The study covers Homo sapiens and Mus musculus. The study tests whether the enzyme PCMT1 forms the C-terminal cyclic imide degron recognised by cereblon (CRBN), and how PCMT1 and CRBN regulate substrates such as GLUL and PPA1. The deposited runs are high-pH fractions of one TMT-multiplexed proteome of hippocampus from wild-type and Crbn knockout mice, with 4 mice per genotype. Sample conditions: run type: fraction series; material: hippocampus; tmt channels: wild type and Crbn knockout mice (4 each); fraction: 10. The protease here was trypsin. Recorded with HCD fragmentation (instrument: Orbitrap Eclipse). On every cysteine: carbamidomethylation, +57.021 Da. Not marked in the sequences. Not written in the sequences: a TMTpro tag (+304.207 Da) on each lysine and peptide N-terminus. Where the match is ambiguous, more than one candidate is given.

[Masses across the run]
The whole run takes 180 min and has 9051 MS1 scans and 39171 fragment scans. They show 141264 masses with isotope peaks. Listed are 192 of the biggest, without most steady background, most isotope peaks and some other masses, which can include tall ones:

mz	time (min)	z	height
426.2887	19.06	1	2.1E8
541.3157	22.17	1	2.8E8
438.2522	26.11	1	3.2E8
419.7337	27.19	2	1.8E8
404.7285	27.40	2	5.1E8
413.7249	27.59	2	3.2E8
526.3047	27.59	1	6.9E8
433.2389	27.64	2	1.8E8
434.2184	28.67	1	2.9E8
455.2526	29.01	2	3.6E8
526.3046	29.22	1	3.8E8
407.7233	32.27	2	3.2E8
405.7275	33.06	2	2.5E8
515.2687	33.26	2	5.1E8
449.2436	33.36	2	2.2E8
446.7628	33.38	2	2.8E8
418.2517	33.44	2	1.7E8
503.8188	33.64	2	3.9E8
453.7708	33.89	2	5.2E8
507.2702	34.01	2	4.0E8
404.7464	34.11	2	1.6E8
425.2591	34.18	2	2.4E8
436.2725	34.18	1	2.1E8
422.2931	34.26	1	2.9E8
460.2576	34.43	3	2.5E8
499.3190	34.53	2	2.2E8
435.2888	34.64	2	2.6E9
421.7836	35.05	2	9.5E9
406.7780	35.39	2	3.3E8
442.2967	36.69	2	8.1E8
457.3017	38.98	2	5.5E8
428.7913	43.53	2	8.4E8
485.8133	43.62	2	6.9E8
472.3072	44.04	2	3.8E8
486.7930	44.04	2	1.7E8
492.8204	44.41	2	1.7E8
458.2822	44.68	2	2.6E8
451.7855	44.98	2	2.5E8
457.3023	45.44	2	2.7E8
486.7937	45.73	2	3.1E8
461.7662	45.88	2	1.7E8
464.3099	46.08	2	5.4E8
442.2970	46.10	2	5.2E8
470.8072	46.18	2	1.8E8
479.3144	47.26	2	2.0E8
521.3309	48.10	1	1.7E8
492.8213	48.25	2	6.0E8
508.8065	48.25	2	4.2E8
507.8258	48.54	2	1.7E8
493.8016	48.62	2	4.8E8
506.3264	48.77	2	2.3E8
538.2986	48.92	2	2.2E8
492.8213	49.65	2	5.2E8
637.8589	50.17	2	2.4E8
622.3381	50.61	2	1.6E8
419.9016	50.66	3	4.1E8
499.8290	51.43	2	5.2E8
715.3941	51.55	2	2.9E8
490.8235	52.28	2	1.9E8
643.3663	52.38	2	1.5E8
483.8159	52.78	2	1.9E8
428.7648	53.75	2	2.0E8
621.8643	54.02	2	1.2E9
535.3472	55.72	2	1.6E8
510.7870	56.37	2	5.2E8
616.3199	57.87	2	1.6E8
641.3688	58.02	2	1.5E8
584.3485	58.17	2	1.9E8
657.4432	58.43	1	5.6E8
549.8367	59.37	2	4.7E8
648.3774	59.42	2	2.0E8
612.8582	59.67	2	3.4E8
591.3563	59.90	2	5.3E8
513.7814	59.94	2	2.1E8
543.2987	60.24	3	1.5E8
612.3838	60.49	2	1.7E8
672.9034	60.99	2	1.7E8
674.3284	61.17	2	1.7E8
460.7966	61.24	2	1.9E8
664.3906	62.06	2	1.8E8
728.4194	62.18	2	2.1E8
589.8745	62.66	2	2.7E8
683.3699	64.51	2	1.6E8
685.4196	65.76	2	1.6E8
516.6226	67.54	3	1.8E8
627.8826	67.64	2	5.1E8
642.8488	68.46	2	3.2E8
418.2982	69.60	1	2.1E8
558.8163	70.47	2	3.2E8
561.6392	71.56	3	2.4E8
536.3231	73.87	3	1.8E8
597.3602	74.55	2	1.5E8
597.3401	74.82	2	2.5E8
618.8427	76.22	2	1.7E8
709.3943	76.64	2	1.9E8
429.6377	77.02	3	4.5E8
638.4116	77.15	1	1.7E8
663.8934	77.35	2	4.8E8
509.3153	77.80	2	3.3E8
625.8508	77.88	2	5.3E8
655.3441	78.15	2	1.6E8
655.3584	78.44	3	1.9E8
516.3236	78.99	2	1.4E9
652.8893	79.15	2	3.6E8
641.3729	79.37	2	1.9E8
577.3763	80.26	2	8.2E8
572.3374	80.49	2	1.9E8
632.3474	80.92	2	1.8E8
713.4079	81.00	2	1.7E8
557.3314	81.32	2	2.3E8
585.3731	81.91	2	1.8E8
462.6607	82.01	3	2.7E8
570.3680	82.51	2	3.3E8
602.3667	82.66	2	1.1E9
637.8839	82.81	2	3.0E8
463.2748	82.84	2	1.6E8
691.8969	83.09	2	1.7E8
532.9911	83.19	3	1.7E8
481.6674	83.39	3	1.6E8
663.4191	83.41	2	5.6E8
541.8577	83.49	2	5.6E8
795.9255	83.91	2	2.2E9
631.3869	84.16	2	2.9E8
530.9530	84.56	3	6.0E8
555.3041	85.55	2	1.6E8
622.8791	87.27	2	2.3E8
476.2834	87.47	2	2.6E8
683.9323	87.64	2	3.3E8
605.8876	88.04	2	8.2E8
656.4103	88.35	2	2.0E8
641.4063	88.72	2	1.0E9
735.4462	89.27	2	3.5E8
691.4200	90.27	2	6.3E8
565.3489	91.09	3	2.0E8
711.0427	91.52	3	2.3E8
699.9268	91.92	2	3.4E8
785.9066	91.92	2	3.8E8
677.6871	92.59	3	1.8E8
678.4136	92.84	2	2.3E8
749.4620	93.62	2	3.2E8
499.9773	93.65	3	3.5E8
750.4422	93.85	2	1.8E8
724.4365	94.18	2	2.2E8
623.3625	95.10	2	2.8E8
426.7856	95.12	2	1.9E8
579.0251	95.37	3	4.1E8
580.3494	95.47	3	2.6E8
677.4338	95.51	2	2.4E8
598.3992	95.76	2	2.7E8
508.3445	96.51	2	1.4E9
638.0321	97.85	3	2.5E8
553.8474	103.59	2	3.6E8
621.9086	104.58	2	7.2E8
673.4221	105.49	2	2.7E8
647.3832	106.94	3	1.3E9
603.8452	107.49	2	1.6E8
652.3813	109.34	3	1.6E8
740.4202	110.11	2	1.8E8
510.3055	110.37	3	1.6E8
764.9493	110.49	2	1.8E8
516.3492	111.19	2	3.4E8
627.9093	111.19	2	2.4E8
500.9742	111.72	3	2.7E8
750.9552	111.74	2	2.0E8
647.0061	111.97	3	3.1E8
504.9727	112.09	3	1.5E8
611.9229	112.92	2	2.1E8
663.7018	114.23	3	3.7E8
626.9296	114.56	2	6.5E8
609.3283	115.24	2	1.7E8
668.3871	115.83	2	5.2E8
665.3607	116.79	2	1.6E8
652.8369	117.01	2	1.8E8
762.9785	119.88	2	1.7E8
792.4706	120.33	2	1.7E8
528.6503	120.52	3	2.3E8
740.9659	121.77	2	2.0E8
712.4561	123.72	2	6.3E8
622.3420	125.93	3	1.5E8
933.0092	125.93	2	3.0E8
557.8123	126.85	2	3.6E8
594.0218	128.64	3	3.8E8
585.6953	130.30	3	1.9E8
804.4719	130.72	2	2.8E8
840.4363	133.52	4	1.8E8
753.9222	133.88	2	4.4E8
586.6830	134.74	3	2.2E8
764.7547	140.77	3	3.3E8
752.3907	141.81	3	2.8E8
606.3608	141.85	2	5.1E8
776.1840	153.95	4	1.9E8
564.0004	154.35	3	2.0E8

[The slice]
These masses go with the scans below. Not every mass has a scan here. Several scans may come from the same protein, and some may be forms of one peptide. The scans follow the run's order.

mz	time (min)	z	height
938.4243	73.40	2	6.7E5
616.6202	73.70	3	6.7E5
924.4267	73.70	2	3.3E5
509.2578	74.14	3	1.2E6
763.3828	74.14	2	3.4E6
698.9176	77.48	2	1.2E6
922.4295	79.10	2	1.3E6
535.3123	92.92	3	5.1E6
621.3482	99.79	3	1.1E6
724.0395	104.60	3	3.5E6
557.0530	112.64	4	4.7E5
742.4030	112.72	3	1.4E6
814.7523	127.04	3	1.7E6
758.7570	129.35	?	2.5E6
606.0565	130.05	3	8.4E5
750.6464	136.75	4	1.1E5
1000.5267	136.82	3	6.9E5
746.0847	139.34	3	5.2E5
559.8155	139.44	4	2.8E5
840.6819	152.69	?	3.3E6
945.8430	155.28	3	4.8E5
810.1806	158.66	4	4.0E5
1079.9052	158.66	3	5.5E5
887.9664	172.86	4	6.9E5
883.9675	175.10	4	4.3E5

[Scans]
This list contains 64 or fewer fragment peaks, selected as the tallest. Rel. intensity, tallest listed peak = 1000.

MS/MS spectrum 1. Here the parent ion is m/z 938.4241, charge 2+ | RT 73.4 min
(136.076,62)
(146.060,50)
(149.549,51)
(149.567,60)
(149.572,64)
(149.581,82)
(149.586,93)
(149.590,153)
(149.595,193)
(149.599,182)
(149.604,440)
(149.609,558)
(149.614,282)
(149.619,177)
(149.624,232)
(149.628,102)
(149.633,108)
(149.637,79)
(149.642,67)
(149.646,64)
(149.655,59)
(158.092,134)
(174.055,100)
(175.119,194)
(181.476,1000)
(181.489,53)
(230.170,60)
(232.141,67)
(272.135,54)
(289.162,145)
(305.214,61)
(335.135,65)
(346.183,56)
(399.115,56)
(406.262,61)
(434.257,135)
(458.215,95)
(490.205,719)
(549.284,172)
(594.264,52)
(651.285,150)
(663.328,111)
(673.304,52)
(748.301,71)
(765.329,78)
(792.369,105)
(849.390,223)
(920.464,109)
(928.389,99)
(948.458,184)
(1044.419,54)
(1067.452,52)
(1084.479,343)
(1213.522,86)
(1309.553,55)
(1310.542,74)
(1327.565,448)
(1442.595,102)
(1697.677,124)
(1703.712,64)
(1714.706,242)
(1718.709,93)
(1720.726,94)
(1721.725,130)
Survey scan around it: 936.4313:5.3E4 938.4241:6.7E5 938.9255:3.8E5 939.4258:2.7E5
Suggested sequence: EDNEGVYNGSW(+31.99)GGR (80%)
Assigned peaks: 136.076 [imm(Y)] | 158.092 [y1-NH3] | 175.119 [y1] | 232.141 [y2] | 272.135 [y3-NH3] | 289.162 [y3] | 305.214 [whole tag] | 335.135 [internal-YNG] | 406.262 [a1] | 434.257 [b1] | 490.205 [y4-NH3] | 549.284 [b2] | 594.264 [y5] | 651.285 [y6] | 663.328 [b3] | 748.301 [y7-NH3] | 765.329 [y7] | 792.369 [b4] | 849.390 [b5] | 920.464 [a6] | 928.389 [y8] | 948.458 [b6] | 1067.452 [y10-NH3] | 1084.479 [y10] | 1213.522 [y11] | 1309.553 [y12-H2O] | 1310.542 [y12-NH3] | 1327.565 [y12] | 1442.595 [y13]

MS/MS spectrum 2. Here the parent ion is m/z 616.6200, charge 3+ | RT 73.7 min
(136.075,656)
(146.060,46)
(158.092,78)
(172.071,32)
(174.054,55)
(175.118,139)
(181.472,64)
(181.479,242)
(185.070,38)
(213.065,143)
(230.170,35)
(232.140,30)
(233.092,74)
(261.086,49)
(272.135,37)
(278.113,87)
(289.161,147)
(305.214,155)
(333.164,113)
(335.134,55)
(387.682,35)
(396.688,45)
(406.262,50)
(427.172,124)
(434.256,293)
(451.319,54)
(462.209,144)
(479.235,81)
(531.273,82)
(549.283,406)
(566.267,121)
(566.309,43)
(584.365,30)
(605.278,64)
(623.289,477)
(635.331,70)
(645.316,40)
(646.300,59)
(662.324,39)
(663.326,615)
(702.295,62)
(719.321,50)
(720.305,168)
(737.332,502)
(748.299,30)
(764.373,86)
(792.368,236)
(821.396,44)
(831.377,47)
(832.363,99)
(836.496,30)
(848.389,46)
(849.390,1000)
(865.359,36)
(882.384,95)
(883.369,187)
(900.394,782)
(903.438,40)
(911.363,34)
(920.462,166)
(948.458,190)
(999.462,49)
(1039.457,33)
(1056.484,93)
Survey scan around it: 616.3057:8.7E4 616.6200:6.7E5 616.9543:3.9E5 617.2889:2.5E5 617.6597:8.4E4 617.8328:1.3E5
Suggested sequence: EDNEGVYNGSW(+3.99)GGR (90%)
Assigned peaks: 136.075 [imm(Y)] | 158.092 [y1-NH3] | 172.071 [internal-NG] | 175.118 [y1] | 232.140 [y2] | 272.135 [y3-NH3] | 278.113 [internal-YN] | 289.161 [y3] | 305.214 [whole tag] | 335.134 [internal-YNG] | 406.262 [a1] | 434.256 [b1] | 462.209 [y4-NH3] | 479.235 [y4] | 531.273 [b2-H2O] | 549.283 [b2] | 566.267 [y5] | 605.278 [y6-H2O] | 623.289 [y6] | 635.331 [a3] | 645.316 [b3-H2O] | 646.300 [b3-NH3] | 663.326 [b3] | 719.321 [y7-H2O] | 720.305 [y7-NH3] | 737.332 [y7] | 764.373 [a4] | 792.368 [b4] | 821.396 [a5] | 831.377 [b5-H2O] | 832.363 [b5-NH3] | 849.390 [b5] | 882.384 [y8-H2O] | 883.369 [y8-NH3] | 900.394 [y8] | 920.462 [a6] | 948.458 [b6] | 999.462 [y9] | 1039.457 [y10-NH3] | 1056.484 [y10]

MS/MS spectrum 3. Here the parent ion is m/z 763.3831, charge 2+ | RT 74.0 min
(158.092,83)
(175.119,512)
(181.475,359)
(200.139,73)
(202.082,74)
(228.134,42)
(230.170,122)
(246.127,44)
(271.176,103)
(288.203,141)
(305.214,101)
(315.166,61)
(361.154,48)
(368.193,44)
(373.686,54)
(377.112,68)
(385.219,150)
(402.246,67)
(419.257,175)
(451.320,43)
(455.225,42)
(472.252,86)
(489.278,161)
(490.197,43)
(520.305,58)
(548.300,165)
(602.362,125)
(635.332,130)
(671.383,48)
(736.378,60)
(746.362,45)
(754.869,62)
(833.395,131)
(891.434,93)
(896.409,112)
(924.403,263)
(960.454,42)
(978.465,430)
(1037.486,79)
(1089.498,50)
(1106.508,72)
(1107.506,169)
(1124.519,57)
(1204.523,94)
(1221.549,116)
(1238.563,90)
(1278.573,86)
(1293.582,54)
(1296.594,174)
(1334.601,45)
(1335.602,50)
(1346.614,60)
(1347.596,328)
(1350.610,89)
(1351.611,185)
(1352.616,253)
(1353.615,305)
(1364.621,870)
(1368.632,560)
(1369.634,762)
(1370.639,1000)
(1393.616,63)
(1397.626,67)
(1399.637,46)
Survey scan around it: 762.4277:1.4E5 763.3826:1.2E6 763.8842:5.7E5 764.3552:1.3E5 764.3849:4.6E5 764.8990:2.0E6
Suggested sequence: NESECLSNIR (99%)
Assigned peaks: 158.092 [y1-NH3] | 175.119 [y1] | 271.176 [y2-NH3] | 288.203 [y2] | 305.214 [whole tag] | 315.166 [internal-LSN] | 361.154 [internal-CLS] | 377.112 [internal-SEC] | 385.219 [y3-NH3] | 402.246 [y3] | 419.257 [b1] | 472.252 [y4-NH3] | 489.278 [y4] | 490.197 [internal-SECL] | 520.305 [a2] | 548.300 [b2] | 602.362 [y5] | 635.332 [b3] | 746.362 [b4-H2O] | 754.869 [prec-NH3++] | 891.434 [y7] | 896.409 [a5] | 924.403 [b5] | 960.454 [y8-H2O] | 978.465 [y8] | 1037.486 [b6] | 1089.498 [y9-H2O] | 1106.508 [b7-H2O] | 1107.506 [y9] | 1124.519 [b7] | 1238.563 [b8]

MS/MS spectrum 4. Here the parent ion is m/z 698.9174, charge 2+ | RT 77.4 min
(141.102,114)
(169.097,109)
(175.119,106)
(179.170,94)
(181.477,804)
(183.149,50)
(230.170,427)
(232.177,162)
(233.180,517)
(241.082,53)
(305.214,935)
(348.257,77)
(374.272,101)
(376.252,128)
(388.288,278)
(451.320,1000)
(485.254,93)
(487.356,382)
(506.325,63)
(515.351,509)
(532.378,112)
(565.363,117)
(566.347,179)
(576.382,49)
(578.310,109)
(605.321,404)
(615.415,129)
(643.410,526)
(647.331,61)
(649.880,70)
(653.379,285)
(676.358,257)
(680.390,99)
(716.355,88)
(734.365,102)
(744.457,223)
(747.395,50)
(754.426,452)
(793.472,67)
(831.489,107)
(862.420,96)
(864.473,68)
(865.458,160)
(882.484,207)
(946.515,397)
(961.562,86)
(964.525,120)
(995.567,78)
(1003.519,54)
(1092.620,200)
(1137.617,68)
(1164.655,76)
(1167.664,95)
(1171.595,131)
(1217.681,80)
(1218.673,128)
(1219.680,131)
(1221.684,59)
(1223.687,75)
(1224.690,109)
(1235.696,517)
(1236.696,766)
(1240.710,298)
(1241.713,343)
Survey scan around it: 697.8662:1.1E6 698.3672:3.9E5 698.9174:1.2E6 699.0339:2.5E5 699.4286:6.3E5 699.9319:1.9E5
Suggested sequence: PLQTSDK (99%)
Assigned peaks: 305.214 [whole tag] | 374.272 [a1] | 451.320 [y1] | 487.356 [a2] | 515.351 [b2] | 566.347 [y2] | 615.415 [a3] | 643.410 [b3] | 653.379 [y3] | 744.457 [b4] | 754.426 [y4] | 831.489 [b5] | 864.473 [y5-H2O] | 865.458 [y5-NH3] | 882.484 [y5] | 946.515 [b6] | 995.567 [y6]

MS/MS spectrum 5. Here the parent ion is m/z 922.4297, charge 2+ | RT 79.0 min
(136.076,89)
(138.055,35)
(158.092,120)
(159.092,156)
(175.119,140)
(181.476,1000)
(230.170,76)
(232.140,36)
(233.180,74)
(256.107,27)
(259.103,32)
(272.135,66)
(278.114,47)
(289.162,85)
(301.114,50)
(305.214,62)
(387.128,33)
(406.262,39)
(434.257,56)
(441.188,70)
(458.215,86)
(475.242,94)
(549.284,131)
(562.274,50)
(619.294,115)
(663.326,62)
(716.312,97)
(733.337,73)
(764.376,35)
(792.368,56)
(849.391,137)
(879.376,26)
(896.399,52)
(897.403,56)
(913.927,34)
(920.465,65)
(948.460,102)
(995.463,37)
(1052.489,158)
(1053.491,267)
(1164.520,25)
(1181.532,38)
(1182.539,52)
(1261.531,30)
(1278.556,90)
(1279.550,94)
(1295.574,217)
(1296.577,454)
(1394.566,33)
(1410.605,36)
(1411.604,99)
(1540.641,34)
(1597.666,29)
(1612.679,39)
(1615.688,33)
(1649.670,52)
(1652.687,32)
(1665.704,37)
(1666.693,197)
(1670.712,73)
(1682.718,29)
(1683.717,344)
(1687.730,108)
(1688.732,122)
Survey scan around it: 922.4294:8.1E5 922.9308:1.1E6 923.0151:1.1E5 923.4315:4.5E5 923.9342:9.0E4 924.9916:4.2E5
Against scan 2, the neutral mass is about 3.99 Da lighter. Shared peaks include that scan's b2, b3, b4, b5, b6, y1, y2 and y3. Shifted by that mass: scan 2's y4 to 475.242, y5 to 562.274, y6 to 619.294, y7 to 733.337, y8 to 896.399.
Suggested sequence: EDNEGVYNGSWGGR (99%)
Assigned peaks: 136.076 [imm(Y)] | 158.092 [y1-NH3] | 159.092 [imm(W)] | 175.119 [y1] | 232.140 [y2] | 259.103 [internal-NGS] | 272.135 [y3-NH3] | 278.114 [internal-YN] | 289.162 [y3] | 301.114 [internal-NEG] | 305.214 [whole tag] | 406.262 [a1] | 434.257 [b1] | 458.215 [y4-NH3] | 475.242 [y4] | 549.284 [b2] | 562.274 [y5] | 619.294 [y6] | 663.326 [b3] | 716.312 [y7-NH3] | 733.337 [y7] | 764.376 [a4] | 792.368 [b4] | 849.391 [b5] | 879.376 [y8-NH3] | 896.399 [y8] | 897.403 [y8 iso1] | 920.465 [a6] | 948.460 [b6] | 995.463 [y9] | 1052.489 [y10] | 1181.532 [y11] | 1182.539 [y11 iso1] | 1278.556 [y12-NH3] | 1279.550 [y12-NH3 iso1] | 1295.574 [y12] | 1410.605 [y13]

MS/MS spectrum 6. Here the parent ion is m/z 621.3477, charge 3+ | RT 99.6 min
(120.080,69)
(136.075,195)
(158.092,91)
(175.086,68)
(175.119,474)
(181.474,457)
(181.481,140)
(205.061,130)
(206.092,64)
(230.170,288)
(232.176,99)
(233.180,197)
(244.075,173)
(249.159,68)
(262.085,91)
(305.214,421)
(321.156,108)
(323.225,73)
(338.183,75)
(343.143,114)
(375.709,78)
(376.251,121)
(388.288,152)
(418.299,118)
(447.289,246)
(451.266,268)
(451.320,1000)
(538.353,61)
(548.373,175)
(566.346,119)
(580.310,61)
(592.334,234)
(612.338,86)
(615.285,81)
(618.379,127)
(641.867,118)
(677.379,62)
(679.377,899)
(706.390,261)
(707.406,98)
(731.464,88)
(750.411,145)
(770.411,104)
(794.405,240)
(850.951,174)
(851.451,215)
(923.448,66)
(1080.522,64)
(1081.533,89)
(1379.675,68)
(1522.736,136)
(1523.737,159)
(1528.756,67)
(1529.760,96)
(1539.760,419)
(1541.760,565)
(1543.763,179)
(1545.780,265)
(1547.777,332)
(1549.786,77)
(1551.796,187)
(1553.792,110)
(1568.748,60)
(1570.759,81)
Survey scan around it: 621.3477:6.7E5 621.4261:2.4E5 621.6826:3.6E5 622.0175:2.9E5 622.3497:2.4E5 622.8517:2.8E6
Suggested sequence: W(+15.99)KEDVELYR (90%)
Assigned peaks: 136.075 [imm(Y)] | 158.092 [y1-NH3] | 175.119 [y1] | 305.214 [whole tag] | 321.156 [y2-NH3] | 338.183 [y2] | 451.266 [y3] | 580.310 [y4] | 592.334 [b4++] | 641.867 [b5++] | 677.379 [internal-KED] | 679.377 [y5] | 706.390 [b6++] | 794.405 [y6] | 923.448 [y7]

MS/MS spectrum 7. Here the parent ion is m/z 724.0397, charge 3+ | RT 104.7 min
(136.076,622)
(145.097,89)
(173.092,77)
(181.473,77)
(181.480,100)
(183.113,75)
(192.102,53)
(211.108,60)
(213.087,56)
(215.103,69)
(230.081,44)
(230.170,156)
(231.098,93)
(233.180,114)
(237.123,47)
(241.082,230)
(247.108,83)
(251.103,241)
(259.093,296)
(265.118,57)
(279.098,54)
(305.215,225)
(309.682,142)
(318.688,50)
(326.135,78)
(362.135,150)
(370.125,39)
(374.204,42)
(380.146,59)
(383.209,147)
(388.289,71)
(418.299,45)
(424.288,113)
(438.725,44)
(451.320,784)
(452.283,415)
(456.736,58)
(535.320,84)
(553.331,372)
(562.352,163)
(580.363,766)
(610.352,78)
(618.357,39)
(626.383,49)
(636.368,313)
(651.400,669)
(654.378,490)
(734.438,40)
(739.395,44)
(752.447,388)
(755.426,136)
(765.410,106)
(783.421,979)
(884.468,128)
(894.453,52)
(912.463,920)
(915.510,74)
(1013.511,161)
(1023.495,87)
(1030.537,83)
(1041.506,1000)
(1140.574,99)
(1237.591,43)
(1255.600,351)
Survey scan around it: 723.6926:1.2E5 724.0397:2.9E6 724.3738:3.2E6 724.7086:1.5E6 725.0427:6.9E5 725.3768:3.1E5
Suggested sequence: FTTEEEVDYTAEK (99%)
Assigned peaks: 136.076 [imm(Y)] | 145.097 [internal-TA-CO] | 173.092 [internal-TA] | 213.087 [internal-TE-H2O] | 215.103 [internal-VD] | 231.098 [internal-TE] | 237.123 [internal-YT-CO] | 241.082 [internal-EE-H2O] | 247.108 [internal-YT-H2O] | 251.103 [internal-DY-CO] | 259.093 [internal-EE] | 265.118 [internal-YT] | 279.098 [internal-DY] | 305.215 [whole tag] | 362.135 [internal-DYT-H2O] | 380.146 [internal-DYT] | 424.288 [a1] | 451.320 [y1] | 452.283 [b1] | 535.320 [b2-H2O] | 553.331 [b2] | 562.352 [y2-H2O] | 580.363 [y2] | 626.383 [a3] | 636.368 [b3-H2O] | 651.400 [y3] | 654.378 [b3] | 734.438 [y4-H2O] | 752.447 [y4] | 755.426 [a4] | 765.410 [b4-H2O] | 783.421 [b4] | 884.468 [a5] | 894.453 [b5-H2O] | 912.463 [b5] | 915.510 [y5] | 1013.511 [y6-NH3] | 1023.495 [b6-H2O] | 1030.537 [y6] | 1041.506 [b6] | 1140.574 [b7] | 1237.591 [b8-H2O] | 1255.600 [b8]

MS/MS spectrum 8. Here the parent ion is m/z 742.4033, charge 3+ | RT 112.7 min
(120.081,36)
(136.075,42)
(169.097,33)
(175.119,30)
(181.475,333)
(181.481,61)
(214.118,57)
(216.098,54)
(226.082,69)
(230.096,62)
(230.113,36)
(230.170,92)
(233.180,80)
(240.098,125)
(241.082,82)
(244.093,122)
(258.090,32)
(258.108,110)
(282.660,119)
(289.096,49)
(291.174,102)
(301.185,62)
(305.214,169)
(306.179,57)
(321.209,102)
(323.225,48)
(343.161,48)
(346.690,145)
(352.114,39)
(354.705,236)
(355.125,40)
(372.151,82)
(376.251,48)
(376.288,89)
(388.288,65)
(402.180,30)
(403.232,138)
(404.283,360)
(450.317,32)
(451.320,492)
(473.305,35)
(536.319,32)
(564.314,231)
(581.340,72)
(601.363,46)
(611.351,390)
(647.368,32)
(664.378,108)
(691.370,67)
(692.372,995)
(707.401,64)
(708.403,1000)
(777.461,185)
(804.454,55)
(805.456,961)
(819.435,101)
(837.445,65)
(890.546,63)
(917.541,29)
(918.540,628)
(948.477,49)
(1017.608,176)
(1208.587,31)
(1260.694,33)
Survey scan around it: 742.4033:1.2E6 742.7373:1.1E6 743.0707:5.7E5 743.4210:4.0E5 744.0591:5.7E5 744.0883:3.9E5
Suggested sequence: VCQLLVNEQEPCK (99%)
Assigned peaks: 214.118 [internal-VN] | 216.098 [internal-NE-CO] | 226.082 [internal-NE-H2O] | 230.096 [internal-PC-CO] | 230.113 [internal-EQ-CO] | 240.098 [internal-EQ-H2O] | 244.093 [internal-NE] | 258.090 [internal-PC] | 258.108 [internal-EQ] | 289.096 [internal-CQ] | 305.214 [whole tag] | 306.179 [y2++] | 343.161 [internal-VNE] | 354.705 [y3++] | 372.151 [internal-NEQ] | 376.288 [a1] | 402.180 [internal-CQL] | 404.283 [b1] | 451.320 [y1] | 536.319 [a2] | 564.314 [b2] | 611.351 [y2] | 664.378 [a3] | 691.370 [y3-NH3] | 692.372 [b3] | 708.403 [y3] | 777.461 [a4] | 805.456 [b4] | 819.435 [y4-H2O] | 837.445 [y4] | 890.546 [a5] | 918.540 [b5] | 948.477 [y5-NH3] | 1017.608 [b6] | 1208.587 [y7] | 1260.694 [b8]

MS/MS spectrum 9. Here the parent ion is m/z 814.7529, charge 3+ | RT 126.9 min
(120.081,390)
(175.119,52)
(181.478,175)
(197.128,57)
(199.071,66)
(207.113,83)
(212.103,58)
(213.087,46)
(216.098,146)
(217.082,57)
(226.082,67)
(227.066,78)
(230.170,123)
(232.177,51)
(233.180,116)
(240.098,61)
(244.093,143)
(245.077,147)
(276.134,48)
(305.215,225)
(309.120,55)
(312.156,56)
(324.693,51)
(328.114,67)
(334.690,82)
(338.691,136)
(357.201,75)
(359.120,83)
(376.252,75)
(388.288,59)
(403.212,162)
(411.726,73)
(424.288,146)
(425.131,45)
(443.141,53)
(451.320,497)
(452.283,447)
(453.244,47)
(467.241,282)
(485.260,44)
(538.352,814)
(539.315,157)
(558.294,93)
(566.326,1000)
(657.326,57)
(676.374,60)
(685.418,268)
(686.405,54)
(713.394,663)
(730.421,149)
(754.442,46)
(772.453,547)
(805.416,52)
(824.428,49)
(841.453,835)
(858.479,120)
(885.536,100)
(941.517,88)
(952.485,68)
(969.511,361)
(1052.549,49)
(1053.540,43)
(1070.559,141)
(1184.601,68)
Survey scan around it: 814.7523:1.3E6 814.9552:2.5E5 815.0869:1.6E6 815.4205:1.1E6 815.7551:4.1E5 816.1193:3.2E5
Suggested sequence: FNFQQTNEDELSFSK (99%)
Assigned peaks: 120.081 [imm(F)] | 216.098 [internal-TN] | 217.082 [internal-ED-CO] | 226.082 [internal-NE-H2O] | 227.066 [internal-ED-H2O] | 244.093 [internal-NE] | 245.077 [internal-ED] | 276.134 [internal-FQ] | 305.215 [whole tag] | 359.120 [internal-NED] | 424.288 [a1] | 451.320 [y1] | 452.283 [b1] | 538.352 [y2] | 566.326 [b2] | 685.418 [y3] | 713.394 [b3] | 754.442 [y4-H2O] | 772.453 [y4] | 824.428 [b4-NH3] | 841.453 [b4] | 885.536 [y5] | 941.517 [a5] | 952.485 [b5-NH3] | 969.511 [b5] | 1052.549 [b6-H2O] | 1053.540 [b6-NH3] | 1070.559 [b6] | 1184.601 [b7]

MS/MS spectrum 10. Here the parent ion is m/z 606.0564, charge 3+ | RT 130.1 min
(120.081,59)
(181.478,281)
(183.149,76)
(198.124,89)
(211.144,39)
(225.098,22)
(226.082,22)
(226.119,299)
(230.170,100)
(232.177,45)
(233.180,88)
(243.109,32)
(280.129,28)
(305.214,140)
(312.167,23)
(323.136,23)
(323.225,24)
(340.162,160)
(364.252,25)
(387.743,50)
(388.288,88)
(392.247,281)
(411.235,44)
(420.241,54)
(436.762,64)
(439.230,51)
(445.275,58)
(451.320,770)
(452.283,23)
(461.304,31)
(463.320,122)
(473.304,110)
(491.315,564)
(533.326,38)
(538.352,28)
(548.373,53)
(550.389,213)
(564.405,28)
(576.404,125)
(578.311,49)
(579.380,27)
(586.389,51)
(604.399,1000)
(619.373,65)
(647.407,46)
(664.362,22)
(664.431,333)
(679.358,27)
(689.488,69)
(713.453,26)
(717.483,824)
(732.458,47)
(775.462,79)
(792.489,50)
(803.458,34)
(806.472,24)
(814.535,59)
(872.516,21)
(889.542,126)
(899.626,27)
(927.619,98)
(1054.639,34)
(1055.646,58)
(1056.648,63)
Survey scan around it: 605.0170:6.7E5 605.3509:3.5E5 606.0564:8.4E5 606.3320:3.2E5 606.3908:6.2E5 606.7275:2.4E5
Suggested sequence: SVILPLPQNVK (99%)
Assigned peaks: 183.149 [internal-LP-CO] | 198.124 [internal-PQ-CO] | 211.144 [internal-LP] | 226.119 [internal-PQ] | 243.109 [internal-QN] | 305.214 [whole tag] | 340.162 [internal-PQN] | 364.252 [a1] | 392.247 [b1] | 436.762 [y5-NH3++] | 439.230 [internal-PQNV] | 445.275 [y5++] | 451.320 [y1] | 463.320 [a2] | 473.304 [b2-H2O] | 491.315 [b2] | 550.389 [y2] | 576.404 [a3] | 586.389 [b3-H2O] | 604.399 [b3] | 647.407 [y3-NH3] | 664.431 [y3] | 689.488 [a4] | 717.483 [b4] | 775.462 [y4-NH3] | 792.489 [y4] | 814.535 [b5] | 872.516 [y5-NH3] | 889.542 [y5] | 899.626 [a6] | 927.619 [b6]

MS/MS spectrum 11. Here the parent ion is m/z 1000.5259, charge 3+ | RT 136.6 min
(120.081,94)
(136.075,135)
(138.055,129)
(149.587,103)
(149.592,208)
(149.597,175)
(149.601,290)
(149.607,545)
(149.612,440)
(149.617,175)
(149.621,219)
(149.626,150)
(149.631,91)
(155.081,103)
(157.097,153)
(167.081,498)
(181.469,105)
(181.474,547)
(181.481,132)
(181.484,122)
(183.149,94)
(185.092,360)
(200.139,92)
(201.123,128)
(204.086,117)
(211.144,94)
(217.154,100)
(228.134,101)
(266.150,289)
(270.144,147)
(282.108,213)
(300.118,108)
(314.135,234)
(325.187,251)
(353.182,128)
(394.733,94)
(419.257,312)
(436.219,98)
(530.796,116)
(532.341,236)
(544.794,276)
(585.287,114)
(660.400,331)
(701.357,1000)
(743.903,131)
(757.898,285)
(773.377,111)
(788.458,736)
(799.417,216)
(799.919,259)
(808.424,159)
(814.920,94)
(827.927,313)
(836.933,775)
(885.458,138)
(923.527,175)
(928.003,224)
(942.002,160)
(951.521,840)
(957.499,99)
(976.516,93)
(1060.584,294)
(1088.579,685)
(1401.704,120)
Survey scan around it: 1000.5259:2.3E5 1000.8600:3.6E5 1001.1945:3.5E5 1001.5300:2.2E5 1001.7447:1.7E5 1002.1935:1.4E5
Suggested sequence: NLQQYHPTDITGPLNLSDPSVSTVV (99%)
Assigned peaks: 136.075 [imm(Y)] | 155.081 [internal-GP] | 157.097 [internal-PS-CO] | 167.081 [internal-PS-H2O] | 183.149 [internal-PL-CO] | 185.092 [internal-PS] | 200.139 [internal-LN-CO] | 201.123 [internal-LS] | 211.144 [internal-PL] | 217.154 [y2] | 228.134 [internal-LN] | 282.108 [internal-SDP-H2O] | 300.118 [internal-SDP] | 314.135 [internal-PTD] | 325.187 [internal-PLN] | 419.257 [b1] | 532.341 [b2] | 544.794 [b6++] | 585.287 [internal-PTDITG] | 660.400 [b3] | 701.357 [b9++] | 757.898 [b10++] | 788.458 [b4] | 799.417 [b11-H2O++] | 799.919 [b11-H2O++ iso1] | 808.424 [b11++] | 827.927 [b12-H2O++] | 836.933 [b12++] | 885.458 [b13++] | 923.527 [a5] | 942.002 [b14++] | 951.521 [b5] | 1060.584 [a6] | 1088.579 [b6] | 1401.704 [b9]

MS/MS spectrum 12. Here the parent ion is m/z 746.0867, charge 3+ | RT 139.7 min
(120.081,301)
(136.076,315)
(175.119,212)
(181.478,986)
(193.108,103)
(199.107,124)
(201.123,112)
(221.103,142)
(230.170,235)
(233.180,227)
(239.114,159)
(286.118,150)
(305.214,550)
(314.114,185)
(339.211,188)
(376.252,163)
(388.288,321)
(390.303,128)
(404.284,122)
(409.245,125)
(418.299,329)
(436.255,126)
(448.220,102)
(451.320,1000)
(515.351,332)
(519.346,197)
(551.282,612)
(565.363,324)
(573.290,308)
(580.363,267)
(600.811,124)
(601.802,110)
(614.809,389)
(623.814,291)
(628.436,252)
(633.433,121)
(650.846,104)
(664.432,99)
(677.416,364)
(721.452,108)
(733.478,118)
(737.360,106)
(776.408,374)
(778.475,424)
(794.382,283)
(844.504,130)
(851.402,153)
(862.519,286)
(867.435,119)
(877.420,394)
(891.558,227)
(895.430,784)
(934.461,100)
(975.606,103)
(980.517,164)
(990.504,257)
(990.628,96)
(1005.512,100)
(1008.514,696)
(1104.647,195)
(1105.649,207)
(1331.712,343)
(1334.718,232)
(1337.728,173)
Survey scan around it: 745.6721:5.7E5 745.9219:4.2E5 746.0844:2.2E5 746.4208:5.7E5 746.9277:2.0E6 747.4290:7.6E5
Suggested sequence: MDWGTLHTVIGGVNK (99%)
Assigned peaks: 305.214 [whole tag] | 436.255 [b1] | 451.320 [y1] | 551.282 [b2] | 565.363 [y2] | 573.290 [b7++] | 614.809 [b8-H2O++] | 623.814 [b8++] | 664.432 [y3] | 721.452 [y4] | 737.360 [b3] | 778.475 [y5] | 794.382 [b4] | 867.435 [a5] | 877.420 [b5-H2O] | 891.558 [y6] | 895.430 [b5] | 980.517 [a6] | 990.504 [b6-H2O] | 990.628 [y7] | 1008.514 [b6]

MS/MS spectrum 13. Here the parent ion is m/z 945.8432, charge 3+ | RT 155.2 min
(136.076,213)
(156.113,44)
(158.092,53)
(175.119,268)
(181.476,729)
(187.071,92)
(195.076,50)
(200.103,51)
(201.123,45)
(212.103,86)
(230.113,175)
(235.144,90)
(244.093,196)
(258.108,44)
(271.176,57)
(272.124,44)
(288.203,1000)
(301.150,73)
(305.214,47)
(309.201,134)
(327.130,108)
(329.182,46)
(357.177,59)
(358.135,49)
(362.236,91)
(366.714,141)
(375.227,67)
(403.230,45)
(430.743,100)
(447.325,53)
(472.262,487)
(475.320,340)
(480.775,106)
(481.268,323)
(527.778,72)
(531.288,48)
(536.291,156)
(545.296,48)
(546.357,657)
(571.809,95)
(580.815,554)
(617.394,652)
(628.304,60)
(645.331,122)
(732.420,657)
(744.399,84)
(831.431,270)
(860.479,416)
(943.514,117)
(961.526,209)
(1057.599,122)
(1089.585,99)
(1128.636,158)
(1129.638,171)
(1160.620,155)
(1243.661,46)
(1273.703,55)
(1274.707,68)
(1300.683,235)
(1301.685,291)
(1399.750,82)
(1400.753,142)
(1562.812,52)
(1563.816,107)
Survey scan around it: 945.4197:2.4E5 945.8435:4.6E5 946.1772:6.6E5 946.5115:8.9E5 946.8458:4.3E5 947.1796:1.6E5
Suggested sequence: GLAADQTQALYVGDAILSVNGADLR (99%)
Assigned peaks: 136.076 [imm(Y)] | 158.092 [y1-NH3] | 175.119 [y1] | 187.071 [internal-AD] | 200.103 [internal-QA] | 201.123 [internal-LS] | 212.103 [internal-QT-H2O] | 230.113 [internal-QT] | 244.093 [internal-DQ] | 258.108 [internal-AAD] | 271.176 [y2-NH3] | 272.124 [internal-VGD] | 288.203 [y2] | 301.150 [internal-TQA] | 305.214 [whole tag] | 357.177 [internal-GDAI] | 358.135 [internal-NGAD] | 362.236 [b1] | 403.230 [y3] | 447.325 [a2] | 475.320 [b2] | 531.288 [y5] | 546.357 [b3] | 617.394 [b4] | 628.304 [y6-NH3] | 645.331 [y6] | 732.420 [b5] | 744.399 [y7] | 831.431 [y8] | 860.479 [b6] | 943.514 [b7-H2O] | 961.526 [b7] | 1057.599 [y10] | 1089.585 [b8] | 1128.636 [y11] | 1129.638 [y11 iso1] | 1160.620 [b9] | 1243.661 [y12] | 1273.703 [b10] | 1274.707 [b10 iso1] | 1300.683 [y13] | 1301.685 [y13 iso1] | 1399.750 [y14] | 1562.812 [y15]

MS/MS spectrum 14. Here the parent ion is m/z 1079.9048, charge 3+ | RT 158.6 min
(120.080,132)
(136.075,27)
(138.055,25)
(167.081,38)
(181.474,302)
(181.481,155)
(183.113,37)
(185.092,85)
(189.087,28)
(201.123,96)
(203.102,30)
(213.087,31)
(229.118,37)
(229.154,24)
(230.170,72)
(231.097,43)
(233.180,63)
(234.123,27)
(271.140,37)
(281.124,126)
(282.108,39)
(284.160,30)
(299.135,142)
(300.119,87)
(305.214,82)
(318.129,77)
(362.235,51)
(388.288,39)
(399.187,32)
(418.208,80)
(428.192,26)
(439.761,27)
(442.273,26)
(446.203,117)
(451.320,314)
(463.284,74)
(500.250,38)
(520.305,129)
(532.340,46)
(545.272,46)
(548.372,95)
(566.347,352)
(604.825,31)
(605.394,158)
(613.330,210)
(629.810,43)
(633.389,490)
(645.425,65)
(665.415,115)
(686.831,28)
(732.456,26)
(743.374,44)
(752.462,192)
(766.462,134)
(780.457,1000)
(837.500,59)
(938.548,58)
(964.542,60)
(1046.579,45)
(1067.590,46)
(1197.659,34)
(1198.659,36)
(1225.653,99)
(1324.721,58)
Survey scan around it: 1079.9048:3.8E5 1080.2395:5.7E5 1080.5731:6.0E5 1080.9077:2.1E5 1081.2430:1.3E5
Suggested sequence: GTGLFPSNFVTTDLSTEVETATVDK (99%)
Assigned peaks: 120.080 [imm(F)] | 167.081 [internal-PS-H2O] | 183.113 [internal-VT-H2O] | 185.092 [internal-PS] | 189.087 [internal-ST] | 201.123 [internal-VT] | 203.102 [internal-TT] | 213.087 [internal-TE-H2O] | 229.118 [internal-DL] | 231.097 [internal-TE] | 281.124 [internal-PSN-H2O] | 299.135 [internal-PSN] | 300.119 [internal-TTD-H2O] | 305.214 [whole tag] | 318.129 [internal-TTD] | 362.235 [b1] | 446.203 [internal-FPSN] | 451.320 [y1] | 463.284 [b2] | 520.305 [b3] | 545.272 [internal-PSNFV] | 566.347 [y2] | 605.394 [a4] | 633.389 [b4] | 665.415 [y3] | 752.462 [a5] | 766.462 [y4] | 780.457 [b5] | 837.500 [y5] | 938.548 [y6] | 964.542 [b7] | 1067.590 [y7] | 1197.659 [a9] | 1198.659 [a9 iso1] | 1225.653 [b9] | 1324.721 [b10]

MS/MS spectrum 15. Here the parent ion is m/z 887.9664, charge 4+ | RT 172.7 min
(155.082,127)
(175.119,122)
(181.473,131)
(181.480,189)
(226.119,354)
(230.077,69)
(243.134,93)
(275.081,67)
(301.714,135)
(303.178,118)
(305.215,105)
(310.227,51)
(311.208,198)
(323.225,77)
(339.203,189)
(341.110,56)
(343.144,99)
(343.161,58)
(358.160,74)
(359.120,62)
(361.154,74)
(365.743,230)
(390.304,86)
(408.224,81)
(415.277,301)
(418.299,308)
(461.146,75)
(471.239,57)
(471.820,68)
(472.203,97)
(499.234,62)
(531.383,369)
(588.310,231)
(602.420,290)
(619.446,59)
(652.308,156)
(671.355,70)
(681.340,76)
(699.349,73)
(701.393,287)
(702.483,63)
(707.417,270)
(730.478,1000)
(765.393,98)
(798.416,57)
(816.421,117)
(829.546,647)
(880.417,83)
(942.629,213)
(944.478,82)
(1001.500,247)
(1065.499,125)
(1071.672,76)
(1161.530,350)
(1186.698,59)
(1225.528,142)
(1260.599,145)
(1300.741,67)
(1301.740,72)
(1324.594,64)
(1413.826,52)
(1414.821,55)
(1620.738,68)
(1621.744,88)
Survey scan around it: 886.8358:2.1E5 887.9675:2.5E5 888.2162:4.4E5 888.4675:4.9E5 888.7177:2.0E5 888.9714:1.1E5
Suggested sequence: IIAQVLEDNLLPGAICSLVCGGADIGTTM(+15.99)AR (99%)
Assigned peaks: 155.082 [internal-PG] | 175.119 [y1] | 226.119 [internal-PGA] | 230.077 [internal-DN] | 243.134 [internal-LE] | 275.081 [internal-CGG] | 305.215 [whole tag] | 339.203 [internal-LPGA] | 341.110 [internal-EDN-H2O] | 343.144 [internal-ICS-H2O] | 343.161 [internal-DNL] | 358.160 [internal-LED] | 359.120 [internal-EDN] | 361.154 [internal-ICS] | 390.304 [a1] | 418.299 [b1] | 472.203 [internal-LEDN] | 499.234 [internal-PGAIC] | 531.383 [b2] | 588.310 [y6-CH4SO] | 602.420 [b3] | 652.308 [y6] | 701.393 [y7-CH4SO] | 702.483 [a4] | 730.478 [b4] | 765.393 [y7] | 816.421 [y8-CH4SO] | 829.546 [b5] | 880.417 [y8] | 942.629 [b6] | 944.478 [y10-CH4SO] | 1001.500 [y11-CH4SO] | 1065.499 [y11] | 1071.672 [b7] | 1161.530 [y12-CH4SO] | 1186.698 [b8] | 1225.528 [y12] | 1260.599 [y13-CH4SO] | 1300.741 [b9] | 1301.740 [b9 iso1] | 1324.594 [y13] | 1413.826 [b10] | 1414.821 [b10 iso1] | 1620.738 [y16-CH4SO] | 1621.744 [y16-CH4SO iso1]

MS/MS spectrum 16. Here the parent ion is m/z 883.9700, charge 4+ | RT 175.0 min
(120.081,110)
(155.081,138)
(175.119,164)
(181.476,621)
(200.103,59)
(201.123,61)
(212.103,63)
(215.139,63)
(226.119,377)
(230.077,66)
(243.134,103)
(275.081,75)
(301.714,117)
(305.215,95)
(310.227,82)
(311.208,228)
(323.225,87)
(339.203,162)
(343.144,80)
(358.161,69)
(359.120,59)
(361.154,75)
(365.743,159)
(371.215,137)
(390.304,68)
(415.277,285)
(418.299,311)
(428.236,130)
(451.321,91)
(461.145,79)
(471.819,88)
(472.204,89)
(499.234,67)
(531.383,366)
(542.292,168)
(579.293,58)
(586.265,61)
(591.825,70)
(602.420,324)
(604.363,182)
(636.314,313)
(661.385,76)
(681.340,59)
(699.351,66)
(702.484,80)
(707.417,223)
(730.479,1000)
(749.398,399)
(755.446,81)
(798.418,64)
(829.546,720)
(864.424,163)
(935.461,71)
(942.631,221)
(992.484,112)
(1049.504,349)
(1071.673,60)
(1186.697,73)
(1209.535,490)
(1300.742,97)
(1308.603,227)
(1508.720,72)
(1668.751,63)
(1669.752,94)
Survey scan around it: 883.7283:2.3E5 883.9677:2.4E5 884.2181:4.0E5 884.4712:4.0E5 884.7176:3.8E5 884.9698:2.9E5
Against scan 15, this peptide measures about 15.99 Da lighter. Shared peaks include scan 15's b3, b4, b5, b6, b7, b8, b9 and y1. Shifted by that mass: scan 15's y6 to 636.314, y7 to 749.398, y8 to 864.424, y11 to 1049.504, y12 to 1209.535.
Suggested sequence: IIAQVLEDNLLPGAICSLVCGGADIGTTMAR (99%)
Assigned peaks: 155.081 [internal-PG] | 175.119 [y1] | 200.103 [internal-AQ] | 201.123 [internal-SL] | 215.139 [internal-LE-CO] | 226.119 [internal-PGA] | 230.077 [internal-DN] | 243.134 [internal-LE] | 275.081 [internal-CGG] | 305.215 [whole tag] | 339.203 [internal-LPGA] | 343.144 [internal-ICS-H2O] | 358.161 [internal-LED] | 359.120 [internal-EDN] | 361.154 [internal-ICS] | 390.304 [a1] | 418.299 [b1] | 472.204 [internal-LEDN] | 499.234 [internal-PGAIC] | 531.383 [b2] | 579.293 [y5] | 586.265 [internal-PGAICS] | 602.420 [b3] | 636.314 [y6] | 702.484 [a4] | 730.479 [b4] | 749.398 [y7] | 829.546 [b5] | 864.424 [y8] | 935.461 [y9] | 942.631 [b6] | 992.484 [y10] | 1049.504 [y11] | 1071.673 [b7] | 1186.697 [b8] | 1209.535 [y12] | 1300.742 [b9] | 1308.603 [y13] | 1508.720 [y15] | 1668.751 [y16] | 1669.752 [y16 iso1]

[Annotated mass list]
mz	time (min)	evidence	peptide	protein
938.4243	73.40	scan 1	EDNEGVYNGSW(+31.99)GGR (uncertain)	Aldh7a1, if the peptide is right
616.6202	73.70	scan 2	EDNEGVYNGSW(+3.99)GGR	Aldh7a1
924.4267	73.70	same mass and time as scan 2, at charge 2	EDNEGVYNGSW(+3.99)GGR	Aldh7a1
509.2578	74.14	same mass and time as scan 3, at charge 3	NESECLSNIR	Arhgef7
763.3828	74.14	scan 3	NESECLSNIR	Arhgef7
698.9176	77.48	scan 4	PLQTSDK	Arhgef7
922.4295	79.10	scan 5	EDNEGVYNGSWGGR	Aldh7a1
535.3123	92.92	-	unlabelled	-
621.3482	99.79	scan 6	W(+15.99)KEDVELYR	Apoa1
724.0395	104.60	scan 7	FTTEEEVDYTAEK	Nfs1
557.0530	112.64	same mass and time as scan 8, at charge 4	VCQLLVNEQEPCK	Usp47
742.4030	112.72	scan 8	VCQLLVNEQEPCK	Usp47
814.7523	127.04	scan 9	FNFQQTNEDELSFSK	Arhgef7
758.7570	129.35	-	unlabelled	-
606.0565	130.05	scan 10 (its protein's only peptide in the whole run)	SVILPLPQNVK	Cdc123 (rests on one peptide)
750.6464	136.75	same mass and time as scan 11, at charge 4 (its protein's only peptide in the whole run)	NLQQYHPTDITGPLNLSDPSVSTVV	Grin1 (or a close relative) (rests on one peptide)
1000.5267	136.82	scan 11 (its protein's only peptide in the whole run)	NLQQYHPTDITGPLNLSDPSVSTVV	Grin1 (or a close relative) (rests on one peptide)
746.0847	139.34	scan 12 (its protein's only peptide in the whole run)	MDWGTLHTVIGGVNK	Gjb6 (rests on one peptide)
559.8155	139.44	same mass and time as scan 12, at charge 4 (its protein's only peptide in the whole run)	MDWGTLHTVIGGVNK	Gjb6 (rests on one peptide)
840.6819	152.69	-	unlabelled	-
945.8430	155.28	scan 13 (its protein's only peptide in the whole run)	GLAADQTQALYVGDAILSVNGADLR	Sntb1 (rests on one peptide)
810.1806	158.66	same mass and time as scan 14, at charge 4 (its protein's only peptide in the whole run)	GTGLFPSNFVTTDLSTEVETATVDK	Stam2 (rests on one peptide)
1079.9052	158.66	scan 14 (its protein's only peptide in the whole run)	GTGLFPSNFVTTDLSTEVETATVDK	Stam2 (rests on one peptide)
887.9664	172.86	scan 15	IIAQVLEDNLLPGAICSLVCGGADIGTTM(+15.99)AR	Aldh7a1
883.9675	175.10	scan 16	IIAQVLEDNLLPGAICSLVCGGADIGTTMAR	Aldh7a1

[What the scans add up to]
- Scans 2, 5, 15 and 16: 2 peptides of Alpha-aminoadipic semialdehyde dehydrogenase (Aldh7a1, Q9DBF1). These scans cover residues 49-62 and 233-263 of its 539 residues. Scan 1 may belong here too.
- Scans 3, 4 and 9: 3 peptides of Rho guanine nucleotide exchange factor 7 (Arhgef7, Q9ES28). These scans cover residues 62-71, 172-186 and 279-285 of its 862 residues.